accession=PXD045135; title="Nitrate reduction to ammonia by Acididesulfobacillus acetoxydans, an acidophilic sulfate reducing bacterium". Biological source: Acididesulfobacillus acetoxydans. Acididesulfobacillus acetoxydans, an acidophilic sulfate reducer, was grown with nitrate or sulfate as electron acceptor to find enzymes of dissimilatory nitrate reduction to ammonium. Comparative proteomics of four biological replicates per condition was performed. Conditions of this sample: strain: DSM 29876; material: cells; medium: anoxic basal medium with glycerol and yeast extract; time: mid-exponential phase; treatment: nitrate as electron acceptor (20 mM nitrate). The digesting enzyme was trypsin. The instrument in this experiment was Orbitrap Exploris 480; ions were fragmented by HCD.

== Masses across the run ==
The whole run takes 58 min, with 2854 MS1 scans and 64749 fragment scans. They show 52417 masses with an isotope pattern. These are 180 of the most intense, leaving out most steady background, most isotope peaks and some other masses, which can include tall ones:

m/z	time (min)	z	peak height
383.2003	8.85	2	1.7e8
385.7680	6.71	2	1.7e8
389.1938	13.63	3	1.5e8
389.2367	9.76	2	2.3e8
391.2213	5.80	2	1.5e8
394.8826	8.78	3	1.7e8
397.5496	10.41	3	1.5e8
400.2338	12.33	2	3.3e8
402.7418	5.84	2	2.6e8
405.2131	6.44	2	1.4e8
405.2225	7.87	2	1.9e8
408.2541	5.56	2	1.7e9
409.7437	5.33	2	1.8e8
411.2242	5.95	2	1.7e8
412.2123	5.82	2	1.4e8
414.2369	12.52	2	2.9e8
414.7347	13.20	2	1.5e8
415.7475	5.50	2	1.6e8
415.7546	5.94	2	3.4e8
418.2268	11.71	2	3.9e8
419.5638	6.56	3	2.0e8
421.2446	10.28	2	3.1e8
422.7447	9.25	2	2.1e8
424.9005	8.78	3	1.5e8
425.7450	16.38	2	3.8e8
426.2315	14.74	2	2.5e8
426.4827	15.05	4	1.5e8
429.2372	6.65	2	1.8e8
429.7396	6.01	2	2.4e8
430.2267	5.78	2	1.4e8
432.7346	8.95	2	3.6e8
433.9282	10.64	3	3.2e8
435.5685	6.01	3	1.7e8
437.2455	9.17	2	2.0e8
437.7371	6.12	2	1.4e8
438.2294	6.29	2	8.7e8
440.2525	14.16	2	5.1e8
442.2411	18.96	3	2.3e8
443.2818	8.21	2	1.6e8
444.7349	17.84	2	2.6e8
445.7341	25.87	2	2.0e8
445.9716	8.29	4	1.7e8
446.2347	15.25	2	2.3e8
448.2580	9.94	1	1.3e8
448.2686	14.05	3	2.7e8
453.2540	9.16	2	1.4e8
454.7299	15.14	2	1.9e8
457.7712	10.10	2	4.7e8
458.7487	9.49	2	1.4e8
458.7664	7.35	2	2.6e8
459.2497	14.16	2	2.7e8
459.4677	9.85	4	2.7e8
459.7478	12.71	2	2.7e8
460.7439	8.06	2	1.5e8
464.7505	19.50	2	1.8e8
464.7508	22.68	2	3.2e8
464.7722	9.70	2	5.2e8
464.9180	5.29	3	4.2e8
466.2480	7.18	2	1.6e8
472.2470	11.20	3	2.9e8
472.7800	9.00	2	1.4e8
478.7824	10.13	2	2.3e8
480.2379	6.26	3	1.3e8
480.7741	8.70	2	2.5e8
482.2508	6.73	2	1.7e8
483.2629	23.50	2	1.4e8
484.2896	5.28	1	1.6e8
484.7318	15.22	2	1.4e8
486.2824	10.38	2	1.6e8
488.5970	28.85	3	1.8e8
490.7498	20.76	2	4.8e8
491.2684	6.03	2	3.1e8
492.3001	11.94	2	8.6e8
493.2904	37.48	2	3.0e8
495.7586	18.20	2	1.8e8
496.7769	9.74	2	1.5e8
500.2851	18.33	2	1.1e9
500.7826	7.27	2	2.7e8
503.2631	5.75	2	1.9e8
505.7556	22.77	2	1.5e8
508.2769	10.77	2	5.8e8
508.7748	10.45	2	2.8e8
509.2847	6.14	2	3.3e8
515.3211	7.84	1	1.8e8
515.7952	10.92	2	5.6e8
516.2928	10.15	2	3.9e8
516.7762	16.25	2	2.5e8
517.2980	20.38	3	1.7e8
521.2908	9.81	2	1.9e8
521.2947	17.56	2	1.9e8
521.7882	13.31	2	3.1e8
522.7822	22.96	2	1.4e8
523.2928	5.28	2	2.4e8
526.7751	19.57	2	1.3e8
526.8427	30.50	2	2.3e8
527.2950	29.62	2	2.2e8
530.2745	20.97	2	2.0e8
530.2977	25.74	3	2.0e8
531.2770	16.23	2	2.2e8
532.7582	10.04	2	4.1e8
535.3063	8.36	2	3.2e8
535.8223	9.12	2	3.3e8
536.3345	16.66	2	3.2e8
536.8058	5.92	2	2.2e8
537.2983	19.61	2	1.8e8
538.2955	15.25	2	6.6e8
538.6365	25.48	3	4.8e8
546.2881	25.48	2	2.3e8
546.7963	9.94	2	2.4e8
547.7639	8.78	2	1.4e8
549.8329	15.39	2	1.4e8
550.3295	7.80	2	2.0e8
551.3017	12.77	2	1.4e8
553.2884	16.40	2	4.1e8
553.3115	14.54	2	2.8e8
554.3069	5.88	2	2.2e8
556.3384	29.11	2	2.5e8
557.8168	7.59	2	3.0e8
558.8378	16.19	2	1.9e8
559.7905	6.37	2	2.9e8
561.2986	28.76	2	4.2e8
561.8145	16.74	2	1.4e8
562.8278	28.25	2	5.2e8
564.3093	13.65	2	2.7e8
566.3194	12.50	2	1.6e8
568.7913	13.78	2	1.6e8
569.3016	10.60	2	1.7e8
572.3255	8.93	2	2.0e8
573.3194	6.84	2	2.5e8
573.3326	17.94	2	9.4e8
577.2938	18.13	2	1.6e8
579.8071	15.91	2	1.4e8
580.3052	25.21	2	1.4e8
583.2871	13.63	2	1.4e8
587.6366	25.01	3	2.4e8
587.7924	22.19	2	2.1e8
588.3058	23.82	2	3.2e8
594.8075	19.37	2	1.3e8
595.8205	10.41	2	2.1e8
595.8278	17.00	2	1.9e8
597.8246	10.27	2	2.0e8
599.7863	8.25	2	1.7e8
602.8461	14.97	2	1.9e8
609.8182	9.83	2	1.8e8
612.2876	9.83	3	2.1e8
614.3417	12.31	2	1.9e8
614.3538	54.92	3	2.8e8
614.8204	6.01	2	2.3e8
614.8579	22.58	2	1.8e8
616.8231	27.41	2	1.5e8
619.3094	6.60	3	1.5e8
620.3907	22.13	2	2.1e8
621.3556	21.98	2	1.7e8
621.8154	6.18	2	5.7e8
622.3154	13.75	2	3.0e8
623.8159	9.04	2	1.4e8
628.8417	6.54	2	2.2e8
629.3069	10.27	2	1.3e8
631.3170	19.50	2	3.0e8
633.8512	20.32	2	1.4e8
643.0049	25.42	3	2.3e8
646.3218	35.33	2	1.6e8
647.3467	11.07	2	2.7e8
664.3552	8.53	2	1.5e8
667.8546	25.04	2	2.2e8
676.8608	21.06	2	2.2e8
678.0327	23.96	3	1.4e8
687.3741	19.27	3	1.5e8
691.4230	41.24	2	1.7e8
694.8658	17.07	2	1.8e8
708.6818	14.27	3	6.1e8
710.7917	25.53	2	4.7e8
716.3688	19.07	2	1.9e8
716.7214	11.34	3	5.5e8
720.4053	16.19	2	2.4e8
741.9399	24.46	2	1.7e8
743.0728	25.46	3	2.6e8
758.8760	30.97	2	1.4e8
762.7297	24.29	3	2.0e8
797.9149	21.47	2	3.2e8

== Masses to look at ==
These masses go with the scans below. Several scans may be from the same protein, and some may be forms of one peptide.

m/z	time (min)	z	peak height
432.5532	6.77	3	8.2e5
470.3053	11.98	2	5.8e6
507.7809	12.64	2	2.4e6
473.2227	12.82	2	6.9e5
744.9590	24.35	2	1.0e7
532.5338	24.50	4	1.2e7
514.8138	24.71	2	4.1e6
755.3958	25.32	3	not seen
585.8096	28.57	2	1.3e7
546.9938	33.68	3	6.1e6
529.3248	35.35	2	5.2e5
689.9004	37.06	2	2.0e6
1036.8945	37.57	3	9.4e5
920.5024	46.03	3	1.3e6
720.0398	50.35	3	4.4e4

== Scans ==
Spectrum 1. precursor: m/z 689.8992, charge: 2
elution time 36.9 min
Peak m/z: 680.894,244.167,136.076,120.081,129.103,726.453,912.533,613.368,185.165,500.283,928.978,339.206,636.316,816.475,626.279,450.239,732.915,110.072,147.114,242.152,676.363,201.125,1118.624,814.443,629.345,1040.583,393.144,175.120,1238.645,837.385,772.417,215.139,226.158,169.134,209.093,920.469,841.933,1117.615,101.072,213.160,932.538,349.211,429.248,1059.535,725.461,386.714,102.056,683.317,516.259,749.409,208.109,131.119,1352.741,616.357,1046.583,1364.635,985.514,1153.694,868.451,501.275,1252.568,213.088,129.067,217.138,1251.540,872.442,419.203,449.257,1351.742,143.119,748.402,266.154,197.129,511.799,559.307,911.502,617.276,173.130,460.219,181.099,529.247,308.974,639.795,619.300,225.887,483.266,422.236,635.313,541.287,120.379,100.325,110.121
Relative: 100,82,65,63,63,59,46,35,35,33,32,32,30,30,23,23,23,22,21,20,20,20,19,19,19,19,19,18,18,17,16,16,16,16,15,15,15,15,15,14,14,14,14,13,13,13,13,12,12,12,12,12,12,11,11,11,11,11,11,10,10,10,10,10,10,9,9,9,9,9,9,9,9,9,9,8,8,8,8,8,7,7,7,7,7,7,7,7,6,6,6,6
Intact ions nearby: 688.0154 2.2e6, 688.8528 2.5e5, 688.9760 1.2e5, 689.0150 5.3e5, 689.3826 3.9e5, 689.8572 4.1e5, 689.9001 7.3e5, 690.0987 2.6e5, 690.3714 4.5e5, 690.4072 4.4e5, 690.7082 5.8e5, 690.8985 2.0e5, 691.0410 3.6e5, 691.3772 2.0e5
Candidate: QPLQWLLANAPK
Conf.: near certain
From: Carbon monoxide dehydrogenase (DEACI_1092, A0A8S0W798)
Labelled peaks: precursor-H2O(2+) = 680.894; y2 = 244.167; y1-H2O = 129.103; y7 = 726.453; y8 = 912.533; y6 = 613.368; y5 = 500.283; b3 = 339.206; b5-NH3 = 636.316; b4-NH3 = 450.239; y1 = 147.114; b10-H2O 13C = 1118.624; y9 = 1040.583; y2-H2O = 226.158; b2-NH3 = 209.093; b10-H2O = 1117.615; a1 = 101.072; b8-H2O = 932.538; y4 = 429.248; b6-NH3 = 749.409; b2-H2O = 208.109; b9-H2O = 1046.583; y10 = 1153.694; b4-H2O = 449.257

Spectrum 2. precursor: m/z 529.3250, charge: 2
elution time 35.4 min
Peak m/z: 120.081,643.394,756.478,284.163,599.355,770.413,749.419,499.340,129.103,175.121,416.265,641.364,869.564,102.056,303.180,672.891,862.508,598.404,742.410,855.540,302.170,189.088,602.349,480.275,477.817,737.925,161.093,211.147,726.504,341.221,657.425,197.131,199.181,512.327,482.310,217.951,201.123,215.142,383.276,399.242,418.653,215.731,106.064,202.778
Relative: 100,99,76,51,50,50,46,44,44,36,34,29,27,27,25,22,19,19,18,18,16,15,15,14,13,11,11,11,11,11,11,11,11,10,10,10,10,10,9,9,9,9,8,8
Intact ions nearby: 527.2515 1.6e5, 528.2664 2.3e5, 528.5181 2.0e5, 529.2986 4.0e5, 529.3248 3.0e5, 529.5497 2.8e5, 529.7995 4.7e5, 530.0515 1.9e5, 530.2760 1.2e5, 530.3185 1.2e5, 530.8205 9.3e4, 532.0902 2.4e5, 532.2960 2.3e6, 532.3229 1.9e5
Candidate: STLLNLLAGR
Conf.: near certain
From: ABC transporter (DEACI_2874, A0A8S0WZW2)
Labelled peaks: y6 = 643.394; y7 = 756.478; b3-H2O = 284.163; y1 = 175.121; y4 = 416.265; y8 = 869.564; y3 = 303.180; b3 = 302.170; b2 = 189.088; a2 = 161.093; int. LLN = 341.221; y5-NH3 = 512.327; y4-NH3 = 399.242
Probably mixed in: LRLEEEFGGEVEKVPVKR/4 at m/z 529.30, with y4 = 499.340; y5 = 598.404; b5 = 641.364; y6 = 726.504; b6 = 770.413

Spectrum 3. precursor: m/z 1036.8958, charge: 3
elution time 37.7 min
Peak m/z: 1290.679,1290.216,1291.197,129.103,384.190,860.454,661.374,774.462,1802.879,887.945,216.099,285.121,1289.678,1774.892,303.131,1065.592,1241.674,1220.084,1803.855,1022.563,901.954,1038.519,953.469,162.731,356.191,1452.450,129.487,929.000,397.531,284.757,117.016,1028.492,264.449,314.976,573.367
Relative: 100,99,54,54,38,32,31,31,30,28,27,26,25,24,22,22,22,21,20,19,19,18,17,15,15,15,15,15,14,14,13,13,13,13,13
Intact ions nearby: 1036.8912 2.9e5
Candidate: unidentified

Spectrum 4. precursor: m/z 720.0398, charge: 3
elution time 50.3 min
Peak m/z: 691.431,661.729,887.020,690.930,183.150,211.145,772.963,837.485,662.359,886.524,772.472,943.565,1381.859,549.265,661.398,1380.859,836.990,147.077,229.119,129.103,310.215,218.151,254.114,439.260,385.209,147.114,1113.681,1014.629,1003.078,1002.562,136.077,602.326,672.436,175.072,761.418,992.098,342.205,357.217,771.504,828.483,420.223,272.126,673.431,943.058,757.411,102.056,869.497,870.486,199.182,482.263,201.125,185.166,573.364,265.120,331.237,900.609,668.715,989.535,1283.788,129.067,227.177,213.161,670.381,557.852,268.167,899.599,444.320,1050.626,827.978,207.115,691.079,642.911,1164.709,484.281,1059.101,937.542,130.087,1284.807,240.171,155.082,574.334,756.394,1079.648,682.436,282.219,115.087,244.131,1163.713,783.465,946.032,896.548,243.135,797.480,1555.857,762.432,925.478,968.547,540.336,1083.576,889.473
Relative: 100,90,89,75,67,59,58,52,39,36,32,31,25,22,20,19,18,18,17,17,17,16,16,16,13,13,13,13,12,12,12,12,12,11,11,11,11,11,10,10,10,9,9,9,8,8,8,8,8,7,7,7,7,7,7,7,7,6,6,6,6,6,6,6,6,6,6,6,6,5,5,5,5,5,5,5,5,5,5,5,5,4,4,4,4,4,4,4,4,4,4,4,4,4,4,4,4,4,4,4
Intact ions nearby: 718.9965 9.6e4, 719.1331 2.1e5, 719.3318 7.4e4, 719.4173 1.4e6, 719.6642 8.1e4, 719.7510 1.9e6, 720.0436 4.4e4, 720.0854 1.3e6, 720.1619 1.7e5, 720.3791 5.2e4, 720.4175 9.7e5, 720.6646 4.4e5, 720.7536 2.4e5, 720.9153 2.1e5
Candidate: unidentified
Part of the spectrum fits: SSPLVEYPGIVDKVVELLAK/3 at m/z 719.42, with y1 = 147.114; b2 = 175.072; y2 = 218.151; b3 = 272.126; y3 = 331.237; b4 = 385.209; y4 = 444.320; y5 = 573.364; y10 = 1113.681; y12 = 1283.788

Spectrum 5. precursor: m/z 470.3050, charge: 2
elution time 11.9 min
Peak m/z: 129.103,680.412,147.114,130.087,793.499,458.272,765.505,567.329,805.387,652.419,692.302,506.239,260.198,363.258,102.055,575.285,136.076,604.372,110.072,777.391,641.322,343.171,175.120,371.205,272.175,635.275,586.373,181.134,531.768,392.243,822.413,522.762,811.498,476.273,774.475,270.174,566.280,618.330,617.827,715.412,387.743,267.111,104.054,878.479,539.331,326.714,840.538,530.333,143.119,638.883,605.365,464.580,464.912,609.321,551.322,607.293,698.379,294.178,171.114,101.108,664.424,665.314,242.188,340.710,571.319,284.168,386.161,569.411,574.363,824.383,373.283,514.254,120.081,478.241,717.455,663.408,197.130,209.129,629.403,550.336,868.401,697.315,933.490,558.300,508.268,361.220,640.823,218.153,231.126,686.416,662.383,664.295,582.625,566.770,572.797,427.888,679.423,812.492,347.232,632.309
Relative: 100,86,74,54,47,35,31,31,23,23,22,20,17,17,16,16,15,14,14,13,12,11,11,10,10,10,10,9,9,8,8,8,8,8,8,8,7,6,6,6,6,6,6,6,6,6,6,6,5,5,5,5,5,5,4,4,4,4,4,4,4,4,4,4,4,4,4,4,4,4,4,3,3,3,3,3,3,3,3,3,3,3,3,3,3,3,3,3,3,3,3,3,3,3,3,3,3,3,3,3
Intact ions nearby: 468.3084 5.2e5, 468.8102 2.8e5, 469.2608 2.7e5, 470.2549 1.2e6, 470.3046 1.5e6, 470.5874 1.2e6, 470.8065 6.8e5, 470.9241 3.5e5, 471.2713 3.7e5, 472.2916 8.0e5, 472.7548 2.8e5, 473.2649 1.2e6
Candidate: VDRPVLLK
Conf.: near certain
From: 3-deoxy-8-phosphooctulonate synthase/3-deoxy-7-phosphoheptulonate synthase (DEACI_2591, A0A8S0WZM3)
Labelled peaks: y1-H2O = 129.103; b6 = 680.412; y1 = 147.114; y1-NH3 = 130.087; b7 = 793.499; a7 = 765.505; b5 = 567.329; a6 = 652.419; y2 = 260.198; y6(2+) = 363.258; b3 = 371.205; a5 = 539.331; y7 = 840.538; imm K = 101.108; y2-H2O = 242.188; b6(2+) = 340.710; b5(2+) = 284.168; y5 = 569.411; y3 = 373.283
Probably mixed in: RGEYEGLKESIK/3 at m/z 470.25, with y3 = 347.232; y4 = 476.273; b4 = 506.239; y5 = 604.372; b6 = 692.302; y6 = 717.455; y7 = 774.475; b7 = 805.387; b8 = 933.490

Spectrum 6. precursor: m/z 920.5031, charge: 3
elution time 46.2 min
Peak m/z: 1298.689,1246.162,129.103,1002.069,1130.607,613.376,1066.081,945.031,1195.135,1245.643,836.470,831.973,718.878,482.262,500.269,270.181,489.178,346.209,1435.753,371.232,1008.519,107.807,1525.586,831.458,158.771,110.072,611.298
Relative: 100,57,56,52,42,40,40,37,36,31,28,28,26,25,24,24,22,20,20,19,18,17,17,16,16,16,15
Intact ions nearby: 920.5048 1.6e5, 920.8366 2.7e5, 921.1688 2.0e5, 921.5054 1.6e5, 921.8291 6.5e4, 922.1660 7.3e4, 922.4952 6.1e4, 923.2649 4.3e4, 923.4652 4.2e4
Candidate: GVLTEEELNIILHPLEMTNPGIAGAK
Conf.: very likely
From: Aspartate ammonia-lyase (DEACI_0064, A0A8S0WDQ2)
Labelled peaks: y13 = 1298.689; a2 = 129.103; y21(2+) = 1130.607; y7 = 613.376; y20(2+) = 1066.081; y18(2+) = 945.031; y22(2+) = 1195.135; y23(2+) = 1245.643; b15(2+) = 836.470; b5-H2O = 482.262; b5 = 500.269; b3 = 270.181; y4 = 346.209; y14 = 1435.753; b4 = 371.232; b18-NH3(2+) = 1008.519; y16(2+) = 831.458; imm H = 110.072; b6-H2O = 611.298

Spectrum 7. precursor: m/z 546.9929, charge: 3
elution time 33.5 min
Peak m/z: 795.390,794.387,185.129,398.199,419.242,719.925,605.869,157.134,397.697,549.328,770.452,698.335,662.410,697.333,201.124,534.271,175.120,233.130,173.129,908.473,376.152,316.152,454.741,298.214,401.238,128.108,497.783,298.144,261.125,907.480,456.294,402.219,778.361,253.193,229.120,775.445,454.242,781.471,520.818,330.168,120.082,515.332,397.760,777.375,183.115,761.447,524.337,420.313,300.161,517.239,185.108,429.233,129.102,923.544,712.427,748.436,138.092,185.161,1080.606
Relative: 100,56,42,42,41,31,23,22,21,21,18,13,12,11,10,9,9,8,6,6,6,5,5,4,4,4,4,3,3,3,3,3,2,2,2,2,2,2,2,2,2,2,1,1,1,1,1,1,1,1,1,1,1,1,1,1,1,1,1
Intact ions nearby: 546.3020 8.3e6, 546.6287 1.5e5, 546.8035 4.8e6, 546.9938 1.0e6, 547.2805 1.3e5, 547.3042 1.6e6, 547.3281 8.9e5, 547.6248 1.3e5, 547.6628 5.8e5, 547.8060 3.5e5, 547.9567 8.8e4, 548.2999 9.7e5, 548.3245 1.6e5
Candidate: VTDILGEISGLPLRR
Conf.: near certain
From: Aspartate ammonia-lyase (DEACI_0064, A0A8S0WDQ2)
Labelled peaks: y13(2+) = 719.925; y11(2+) = 605.869; y10(2+) = 549.328; y14(2+) = 770.452; y12(2+) = 662.410; b2 = 201.124; y1 = 175.120; a2 = 173.129; b3 = 316.152; a4 = 401.238; b3-H2O = 298.144; y8(2+) = 456.294; y7-NH3 = 781.471; y9(2+) = 520.818; int. TDI = 330.168; b2-H2O = 183.115; y14-H2O(2+) = 761.447; y4-NH3 = 524.337; b4 = 429.233; b11-H2O = 1080.606
Probably mixed in: ALIPYDPFR/2 at m/z 546.30, with b2 = 185.129; b3 = 298.214; y3 = 419.242; y4 = 534.271; y5 = 697.333; y6 = 794.387

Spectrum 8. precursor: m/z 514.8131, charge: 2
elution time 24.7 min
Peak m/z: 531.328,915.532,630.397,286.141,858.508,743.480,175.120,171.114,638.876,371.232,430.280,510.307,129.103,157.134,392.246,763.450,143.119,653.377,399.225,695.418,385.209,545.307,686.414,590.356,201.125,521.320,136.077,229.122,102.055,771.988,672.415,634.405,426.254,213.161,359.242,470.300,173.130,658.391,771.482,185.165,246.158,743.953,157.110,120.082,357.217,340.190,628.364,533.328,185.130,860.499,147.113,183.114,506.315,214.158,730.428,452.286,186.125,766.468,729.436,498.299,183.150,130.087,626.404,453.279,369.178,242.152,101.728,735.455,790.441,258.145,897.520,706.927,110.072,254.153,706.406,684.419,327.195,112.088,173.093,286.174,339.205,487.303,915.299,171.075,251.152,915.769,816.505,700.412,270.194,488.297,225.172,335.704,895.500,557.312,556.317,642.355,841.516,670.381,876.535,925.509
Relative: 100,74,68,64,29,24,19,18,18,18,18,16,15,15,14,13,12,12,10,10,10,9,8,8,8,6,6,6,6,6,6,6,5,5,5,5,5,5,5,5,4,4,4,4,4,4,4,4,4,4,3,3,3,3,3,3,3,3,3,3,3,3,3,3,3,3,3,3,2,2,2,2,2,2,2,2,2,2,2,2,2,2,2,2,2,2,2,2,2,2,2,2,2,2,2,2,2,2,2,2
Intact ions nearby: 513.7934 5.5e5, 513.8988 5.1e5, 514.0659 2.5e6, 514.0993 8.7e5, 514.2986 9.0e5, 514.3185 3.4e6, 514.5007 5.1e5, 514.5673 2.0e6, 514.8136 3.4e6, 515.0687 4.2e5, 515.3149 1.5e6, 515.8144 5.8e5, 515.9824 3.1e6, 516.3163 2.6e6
Candidate: IGDLVTAIAR
Conf.: near certain
From: Carbon monoxide dehydrogenase (DEACI_1092, A0A8S0W798)
Labelled peaks: y5 = 531.328; y9 = 915.532; y6 = 630.397; b3 = 286.141; y8 = 858.508; y7 = 743.480; y1 = 175.120; b2 = 171.114; a4 = 371.232; y4 = 430.280; int. AI-CO = 157.134; a2 = 143.119; b4 = 399.225; int. GDLV = 385.209; int. VT = 201.125; int. DL = 229.122; int. LV = 213.161; y3 = 359.242; a5 = 470.300; int. VT-CO = 173.130; int. LV-CO = 185.165; y2 = 246.158; y1-H2O = 157.110; int. TAIA = 357.217; int. AI = 185.130; int. VT-H2O = 183.114; b5 = 498.299; a3 = 258.145; y9-H2O = 897.520; imm R-NH3 = 112.088; int. TA = 173.093; b7 = 670.381

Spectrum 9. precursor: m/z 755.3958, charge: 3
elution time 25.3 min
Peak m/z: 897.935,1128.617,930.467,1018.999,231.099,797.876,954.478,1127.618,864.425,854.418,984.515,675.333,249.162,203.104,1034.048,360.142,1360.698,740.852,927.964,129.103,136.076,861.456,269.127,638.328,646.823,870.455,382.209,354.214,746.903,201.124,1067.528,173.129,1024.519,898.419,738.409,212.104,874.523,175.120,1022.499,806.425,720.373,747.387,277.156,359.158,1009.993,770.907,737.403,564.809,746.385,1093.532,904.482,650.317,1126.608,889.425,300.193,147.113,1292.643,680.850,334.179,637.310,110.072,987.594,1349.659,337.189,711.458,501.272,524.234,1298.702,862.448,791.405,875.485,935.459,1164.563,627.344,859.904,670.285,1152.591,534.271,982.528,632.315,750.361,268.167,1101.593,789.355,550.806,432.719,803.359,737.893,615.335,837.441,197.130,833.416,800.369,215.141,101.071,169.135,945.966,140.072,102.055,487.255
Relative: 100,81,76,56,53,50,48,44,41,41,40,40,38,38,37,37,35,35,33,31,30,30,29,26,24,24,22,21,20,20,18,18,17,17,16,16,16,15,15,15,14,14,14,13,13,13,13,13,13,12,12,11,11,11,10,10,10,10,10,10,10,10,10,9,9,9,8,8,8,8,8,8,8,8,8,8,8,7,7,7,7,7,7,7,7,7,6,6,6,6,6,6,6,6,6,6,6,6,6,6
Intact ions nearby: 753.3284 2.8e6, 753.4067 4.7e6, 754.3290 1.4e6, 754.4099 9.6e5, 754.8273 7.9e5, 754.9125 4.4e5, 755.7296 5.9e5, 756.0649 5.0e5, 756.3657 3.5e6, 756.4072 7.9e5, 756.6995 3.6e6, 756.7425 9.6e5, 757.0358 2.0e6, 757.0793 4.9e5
Candidate: YLGVDTAALPVAASAPEPQHEK
Conf.: near certain
From: Carbon monoxide dehydrogenase (DEACI_1092, A0A8S0W798)
Labelled peaks: y7 = 864.425; a2 = 249.162; y13 = 1360.698; y1-H2O = 129.103; imm Y = 136.076; y5 = 638.328; y9 = 1022.499; b7 = 720.373; b2 = 277.156; y14(2+) = 737.403; y10 = 1093.532; b9 = 904.482; y1 = 147.113; y13(2+) = 680.850; b3 = 334.179; imm H = 110.072; b8 = 791.405; y8 = 935.459; y11 = 1164.563; y12(2+) = 632.315; y7(2+) = 432.719; imm Q = 101.071; imm E = 102.055
Probably mixed in: TEELSLNMGPQHPSMHGVFR/3 at m/z 756.36, with y1 = 175.120; b2 = 231.099; b3 = 360.142; y6 = 746.385; y7 = 833.416; y8 = 930.467; y9 = 1067.528; y11 = 1292.643; y12 = 1349.659

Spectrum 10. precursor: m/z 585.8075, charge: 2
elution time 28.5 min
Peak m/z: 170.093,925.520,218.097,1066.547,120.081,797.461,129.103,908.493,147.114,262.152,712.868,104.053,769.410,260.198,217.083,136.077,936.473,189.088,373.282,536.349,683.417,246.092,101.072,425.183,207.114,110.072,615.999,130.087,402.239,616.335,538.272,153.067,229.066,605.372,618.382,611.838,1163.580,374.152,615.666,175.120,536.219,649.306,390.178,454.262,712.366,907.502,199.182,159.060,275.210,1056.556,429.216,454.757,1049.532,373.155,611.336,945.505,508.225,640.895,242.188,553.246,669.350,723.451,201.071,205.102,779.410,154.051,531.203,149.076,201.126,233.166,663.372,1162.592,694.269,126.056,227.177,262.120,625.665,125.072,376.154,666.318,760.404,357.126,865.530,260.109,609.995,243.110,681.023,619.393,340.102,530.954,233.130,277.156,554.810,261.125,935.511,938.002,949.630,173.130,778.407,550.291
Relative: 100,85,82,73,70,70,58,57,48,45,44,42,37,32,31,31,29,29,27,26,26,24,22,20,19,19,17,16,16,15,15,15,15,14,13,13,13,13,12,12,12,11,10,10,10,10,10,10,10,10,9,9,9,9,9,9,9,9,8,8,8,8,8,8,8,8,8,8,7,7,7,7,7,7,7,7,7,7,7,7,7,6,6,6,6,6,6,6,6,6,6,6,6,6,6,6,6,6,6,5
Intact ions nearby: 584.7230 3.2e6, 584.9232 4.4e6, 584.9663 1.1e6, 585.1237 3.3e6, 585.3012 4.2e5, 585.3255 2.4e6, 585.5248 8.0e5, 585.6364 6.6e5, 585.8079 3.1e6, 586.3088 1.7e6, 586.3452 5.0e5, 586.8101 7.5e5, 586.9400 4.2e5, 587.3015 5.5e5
Candidate: NMQNFYLLK
Conf.: near certain
From: 3-deoxy-8-phosphooctulonate synthase/3-deoxy-7-phosphoheptulonate synthase (DEACI_2591, A0A8S0WZM3)
Labelled peaks: y7 = 925.520; a2 = 218.097; imm F = 120.081; y6 = 797.461; y1-H2O = 129.103; y7-NH3 = 908.493; y1 = 147.114; imm M = 104.053; y2 = 260.198; imm Y = 136.077; y3 = 373.282; y4 = 536.349; y5 = 683.417; b2 = 246.092; imm Q = 101.072; int. NFY = 425.183; y1-NH3 = 130.087; int. NFYL = 538.272; b2-NH3 = 229.066; b3 = 374.152; int. QNF = 390.178; y8 = 1056.556; y2-H2O = 242.188; int. QNFY = 553.246; b3-NH3 = 357.126

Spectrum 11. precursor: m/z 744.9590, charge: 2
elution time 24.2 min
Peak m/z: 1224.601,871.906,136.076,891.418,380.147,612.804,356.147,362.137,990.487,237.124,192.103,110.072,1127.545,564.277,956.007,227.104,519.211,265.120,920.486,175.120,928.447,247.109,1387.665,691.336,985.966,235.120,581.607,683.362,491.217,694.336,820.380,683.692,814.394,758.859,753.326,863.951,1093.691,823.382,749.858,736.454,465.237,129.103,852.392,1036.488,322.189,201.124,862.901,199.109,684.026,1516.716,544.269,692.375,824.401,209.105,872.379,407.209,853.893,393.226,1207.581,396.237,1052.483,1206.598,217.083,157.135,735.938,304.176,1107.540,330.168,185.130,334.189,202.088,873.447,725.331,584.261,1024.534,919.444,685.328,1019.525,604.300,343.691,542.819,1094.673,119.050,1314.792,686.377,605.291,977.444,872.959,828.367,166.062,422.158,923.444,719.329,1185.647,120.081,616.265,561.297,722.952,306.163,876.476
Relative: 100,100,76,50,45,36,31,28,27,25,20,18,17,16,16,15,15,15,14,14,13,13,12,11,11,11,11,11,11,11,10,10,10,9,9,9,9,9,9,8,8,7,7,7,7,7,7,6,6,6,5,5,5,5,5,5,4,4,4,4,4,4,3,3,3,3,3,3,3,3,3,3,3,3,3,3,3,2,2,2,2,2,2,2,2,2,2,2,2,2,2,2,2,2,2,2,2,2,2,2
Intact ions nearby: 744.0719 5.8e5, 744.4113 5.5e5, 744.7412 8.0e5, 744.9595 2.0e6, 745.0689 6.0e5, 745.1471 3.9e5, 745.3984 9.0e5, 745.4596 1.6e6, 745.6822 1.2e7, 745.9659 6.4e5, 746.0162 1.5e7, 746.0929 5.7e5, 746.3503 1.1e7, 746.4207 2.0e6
Candidate: APARPNPIALTLVR
Conf.: toss-up
From: FmdE, Molybdenum formylmethanofuran dehydrogenase operon (DEACI_0589, A0A8S0VVQ2), if the peptide is right
Labelled peaks: y1 = 175.120; y10 = 1093.691; precursor-NH3(2+) = 736.454; b4 = 396.237; precursor-H2O(2+) = 735.938; b7-H2O(2+) = 343.691; b11-H2O(2+) = 542.819; b13 = 1314.792; b7-H2O = 686.377
Probably mixed in: YTDLPEEYPHVAEFHTMR/3 at m/z 745.68, with b2 = 265.120; b3 = 380.147; y3 = 407.209; y4 = 544.269; y5 = 691.336; b6 = 719.329; y6 = 820.380; y7 = 891.418; y8 = 990.487; y9 = 1127.545; y10 = 1224.601; y11 = 1387.665

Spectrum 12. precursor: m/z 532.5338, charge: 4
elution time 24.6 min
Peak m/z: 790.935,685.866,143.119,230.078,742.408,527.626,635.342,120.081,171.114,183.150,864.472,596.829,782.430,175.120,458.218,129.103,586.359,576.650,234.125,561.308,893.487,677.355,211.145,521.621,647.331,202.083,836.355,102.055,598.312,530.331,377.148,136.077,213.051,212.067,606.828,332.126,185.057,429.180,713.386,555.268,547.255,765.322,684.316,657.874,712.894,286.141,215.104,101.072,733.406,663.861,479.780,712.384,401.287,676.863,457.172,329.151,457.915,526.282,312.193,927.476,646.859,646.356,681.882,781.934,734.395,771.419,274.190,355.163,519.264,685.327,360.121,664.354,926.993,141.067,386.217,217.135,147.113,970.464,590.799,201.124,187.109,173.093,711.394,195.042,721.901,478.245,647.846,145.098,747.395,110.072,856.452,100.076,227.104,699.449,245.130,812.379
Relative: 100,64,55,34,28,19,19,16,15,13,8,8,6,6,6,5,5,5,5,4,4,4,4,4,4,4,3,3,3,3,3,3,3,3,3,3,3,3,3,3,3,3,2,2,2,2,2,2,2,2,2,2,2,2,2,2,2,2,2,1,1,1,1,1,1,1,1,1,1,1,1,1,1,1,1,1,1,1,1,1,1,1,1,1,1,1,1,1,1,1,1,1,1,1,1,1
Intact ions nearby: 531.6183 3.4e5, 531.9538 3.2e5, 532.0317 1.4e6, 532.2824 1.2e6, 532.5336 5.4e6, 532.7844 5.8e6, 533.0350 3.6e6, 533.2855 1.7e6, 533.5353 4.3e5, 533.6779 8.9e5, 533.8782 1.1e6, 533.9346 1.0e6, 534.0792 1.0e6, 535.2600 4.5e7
Candidate: AVDNFPITGYRPHEELIR
Conf.: near certain
From: Aspartate ammonia-lyase (DEACI_0064, A0A8S0WDQ2)
Labelled peaks: y13(2+) = 790.935; y11(2+) = 685.866; a2 = 143.119; int. DN = 230.078; y12(2+) = 742.408; y13(3+) = 527.626; y10(2+) = 635.342; imm F = 120.081; b2 = 171.114; int. PI-CO = 183.150; y14(2+) = 864.472; y1 = 175.120; y14(3+) = 576.650; y7 = 893.487; y11-NH3(2+) = 677.355; int. PI = 211.145; int. DN-CO = 202.083; imm E = 102.055; y9-NH3(2+) = 598.312; y4 = 530.331; int. DNF = 377.148; imm Y = 136.077; y9(2+) = 606.828; b5 = 547.255; b3 = 286.141; int. VD = 215.104; y12-H2O(2+) = 733.406; y3 = 401.287; y11-H2O(2+) = 676.863; int. PIT = 312.193; y13-H2O(2+) = 781.934; int. FP-CO = 217.135; int. VD-CO = 187.109; int. TGYR = 478.245; imm H = 110.072; int. FP = 245.130

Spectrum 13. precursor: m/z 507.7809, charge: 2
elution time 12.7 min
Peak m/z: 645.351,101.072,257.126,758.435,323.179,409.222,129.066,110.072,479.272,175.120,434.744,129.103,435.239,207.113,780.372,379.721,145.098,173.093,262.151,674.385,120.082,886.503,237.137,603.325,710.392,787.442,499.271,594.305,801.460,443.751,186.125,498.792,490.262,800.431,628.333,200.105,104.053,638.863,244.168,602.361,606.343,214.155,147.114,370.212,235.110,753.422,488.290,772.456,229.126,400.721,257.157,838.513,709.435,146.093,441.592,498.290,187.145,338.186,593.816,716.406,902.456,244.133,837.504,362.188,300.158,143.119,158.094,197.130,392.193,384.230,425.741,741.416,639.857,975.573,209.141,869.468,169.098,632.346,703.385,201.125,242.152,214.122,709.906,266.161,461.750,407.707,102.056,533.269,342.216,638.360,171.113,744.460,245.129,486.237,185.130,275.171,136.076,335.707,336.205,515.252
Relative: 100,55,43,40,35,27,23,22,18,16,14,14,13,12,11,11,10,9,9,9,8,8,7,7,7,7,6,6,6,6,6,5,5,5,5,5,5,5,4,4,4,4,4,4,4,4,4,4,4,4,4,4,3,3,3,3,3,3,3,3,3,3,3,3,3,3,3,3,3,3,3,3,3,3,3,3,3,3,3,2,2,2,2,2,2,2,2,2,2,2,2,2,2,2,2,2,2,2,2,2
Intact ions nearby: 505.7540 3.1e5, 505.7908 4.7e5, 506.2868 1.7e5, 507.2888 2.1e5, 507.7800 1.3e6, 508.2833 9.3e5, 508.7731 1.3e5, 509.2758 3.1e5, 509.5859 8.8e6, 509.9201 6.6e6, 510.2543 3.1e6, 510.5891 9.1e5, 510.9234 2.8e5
Candidate: GAQIHVFSR
Conf.: near certain
From: Class II Aldolase and Adducin N-terminal domain protein (DEACI_0872, A0A8S0W9M7)
Labelled peaks: y5 = 645.351; a2 = 101.072; b3 = 257.126; y6 = 758.435; y5(2+) = 323.179; y3 = 409.222; b2 = 129.066; imm H = 110.072; y8(2+) = 479.272; y1 = 175.120; y7-H2O(2+) = 434.744; y7-NH3(2+) = 435.239; int. FS-CO = 207.113; y6(2+) = 379.721; y2 = 262.151; imm F = 120.082; y7 = 886.503; int. HV = 237.137; precursor-NH3(2+) = 499.271; y7(2+) = 443.751; int. AQ = 200.105; b6 = 606.343; int. QI-CO = 214.155; b4 = 370.212; int. FS = 235.110; y1-NH3 = 158.094; y3-NH3 = 392.193; int. HV-CO = 209.141; y7-NH3 = 869.468; int. QI = 242.152; a4 = 342.216; y2-NH3 = 245.129

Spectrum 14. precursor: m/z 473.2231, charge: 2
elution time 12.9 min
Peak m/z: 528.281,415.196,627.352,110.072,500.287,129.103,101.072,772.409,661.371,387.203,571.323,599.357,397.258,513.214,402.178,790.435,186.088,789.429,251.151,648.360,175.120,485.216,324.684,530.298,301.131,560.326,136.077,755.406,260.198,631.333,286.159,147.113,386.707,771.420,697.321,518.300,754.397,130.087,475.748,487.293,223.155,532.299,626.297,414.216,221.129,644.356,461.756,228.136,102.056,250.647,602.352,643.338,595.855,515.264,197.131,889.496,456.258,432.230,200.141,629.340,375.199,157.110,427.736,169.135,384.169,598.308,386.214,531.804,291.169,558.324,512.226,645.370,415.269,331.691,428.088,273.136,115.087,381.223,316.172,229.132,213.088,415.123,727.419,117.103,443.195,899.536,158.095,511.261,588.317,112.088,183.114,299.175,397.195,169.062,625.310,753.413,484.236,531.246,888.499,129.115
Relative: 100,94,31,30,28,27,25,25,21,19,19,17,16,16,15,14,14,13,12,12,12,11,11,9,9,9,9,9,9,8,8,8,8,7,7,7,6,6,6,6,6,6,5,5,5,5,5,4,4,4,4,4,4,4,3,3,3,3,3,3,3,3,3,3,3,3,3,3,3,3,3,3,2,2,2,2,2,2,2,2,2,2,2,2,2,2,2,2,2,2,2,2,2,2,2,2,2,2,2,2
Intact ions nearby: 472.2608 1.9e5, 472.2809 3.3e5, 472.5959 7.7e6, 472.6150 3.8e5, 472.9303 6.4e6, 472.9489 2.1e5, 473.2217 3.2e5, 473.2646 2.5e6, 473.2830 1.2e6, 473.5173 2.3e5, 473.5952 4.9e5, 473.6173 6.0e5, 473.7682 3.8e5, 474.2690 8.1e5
Candidate: TFEEYTR
Conf.: likely
From: 3-deoxy-8-phosphooctulonate synthase/3-deoxy-7-phosphoheptulonate synthase (DEACI_2591, A0A8S0WZM3), if the peptide is right
Labelled peaks: y1 = 175.120; imm Y = 136.077; y5 = 697.321; a2 = 221.129; imm E = 102.056; y1-H2O = 157.110; y1-NH3 = 158.095; imm R-NH3 = 112.088; imm R = 129.115
Probably mixed in: REEIVQTYHLK/3 at m/z 472.60, with y1 = 147.113; y2 = 260.198; y3 = 397.258; b3 = 415.196; b4 = 528.281; y5 = 661.371; b6 = 755.406; y6 = 789.429; y7 = 888.499

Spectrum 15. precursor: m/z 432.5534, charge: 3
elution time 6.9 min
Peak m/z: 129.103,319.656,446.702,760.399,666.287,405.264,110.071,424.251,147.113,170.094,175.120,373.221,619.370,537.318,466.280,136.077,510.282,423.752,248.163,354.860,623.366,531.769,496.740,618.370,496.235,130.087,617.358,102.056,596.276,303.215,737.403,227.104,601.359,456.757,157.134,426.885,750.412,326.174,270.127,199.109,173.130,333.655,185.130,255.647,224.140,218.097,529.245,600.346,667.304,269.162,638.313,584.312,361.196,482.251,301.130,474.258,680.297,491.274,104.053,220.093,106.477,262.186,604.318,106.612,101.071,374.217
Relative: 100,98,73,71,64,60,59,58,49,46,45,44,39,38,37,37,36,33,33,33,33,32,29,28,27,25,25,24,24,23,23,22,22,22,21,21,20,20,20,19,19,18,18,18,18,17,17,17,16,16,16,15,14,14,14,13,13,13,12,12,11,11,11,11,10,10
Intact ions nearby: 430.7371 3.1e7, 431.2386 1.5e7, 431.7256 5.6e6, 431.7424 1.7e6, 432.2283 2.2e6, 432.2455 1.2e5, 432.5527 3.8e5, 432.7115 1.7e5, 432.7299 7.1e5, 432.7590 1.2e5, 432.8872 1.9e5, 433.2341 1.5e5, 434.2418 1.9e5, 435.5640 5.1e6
Candidate: no reliable match

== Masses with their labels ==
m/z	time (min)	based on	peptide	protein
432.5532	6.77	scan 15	no label	-
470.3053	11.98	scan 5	VDRPVLLK	3-deoxy-8-phosphooctulonate synthase/3-deoxy-7-phosphoheptulonate synthase (A0A8S0WZM3)
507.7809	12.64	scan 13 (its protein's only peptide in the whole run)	GAQIHVFSR	Class II Aldolase and Adducin N-terminal domain protein (A0A8S0W9M7) (rests on one peptide)
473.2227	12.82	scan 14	TFEEYTR (uncertain)	3-deoxy-8-phosphooctulonate synthase/3-deoxy-7-phosphoheptulonate synthase (A0A8S0WZM3), if the peptide is right
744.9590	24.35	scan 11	APARPNPIALTLVR (uncertain)	FmdE, Molybdenum formylmethanofuran dehydrogenase operon (A0A8S0VVQ2), if the peptide is right
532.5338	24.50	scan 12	AVDNFPITGYRPHEELIR	Aspartate ammonia-lyase (A0A8S0WDQ2)
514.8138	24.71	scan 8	IGDLVTAIAR	Carbon monoxide dehydrogenase (A0A8S0W798)
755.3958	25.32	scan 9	YLGVDTAALPVAASAPEPQHEK	Carbon monoxide dehydrogenase (A0A8S0W798)
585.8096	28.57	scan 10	NMQNFYLLK	3-deoxy-8-phosphooctulonate synthase/3-deoxy-7-phosphoheptulonate synthase (A0A8S0WZM3)
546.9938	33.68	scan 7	VTDILGEISGLPLRR	Aspartate ammonia-lyase (A0A8S0WDQ2)
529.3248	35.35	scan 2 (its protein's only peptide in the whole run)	STLLNLLAGR	ABC transporter (A0A8S0WZW2) (rests on one peptide)
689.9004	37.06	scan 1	QPLQWLLANAPK	Carbon monoxide dehydrogenase (A0A8S0W798)
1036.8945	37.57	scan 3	no label	-
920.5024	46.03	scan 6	GVLTEEELNIILHPLEMTNPGIAGAK	Aspartate ammonia-lyase (A0A8S0WDQ2)
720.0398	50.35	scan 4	no label	-

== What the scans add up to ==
- Scans 1, 8 and 9: 3 peptides of Carbon monoxide dehydrogenase (DEACI_1092, A0A8S0W798). These scans cover residues 157-168 and 531-562 of its 635 residues.
- Scans 5 and 10: 2 peptides of 3-deoxy-8-phosphooctulonate synthase/3-deoxy-7-phosphoheptulonate synthase (DEACI_2591, A0A8S0WZM3). These scans cover residues 187-195 and 200-207 of its 342 residues. Scan 14 may belong here too.
- Scans 6, 7 and 12: 3 peptides of Aspartate ammonia-lyase (DEACI_0064, A0A8S0WDQ2). These scans cover residues 26-43, 242-256 and 439-464 of its 468 residues.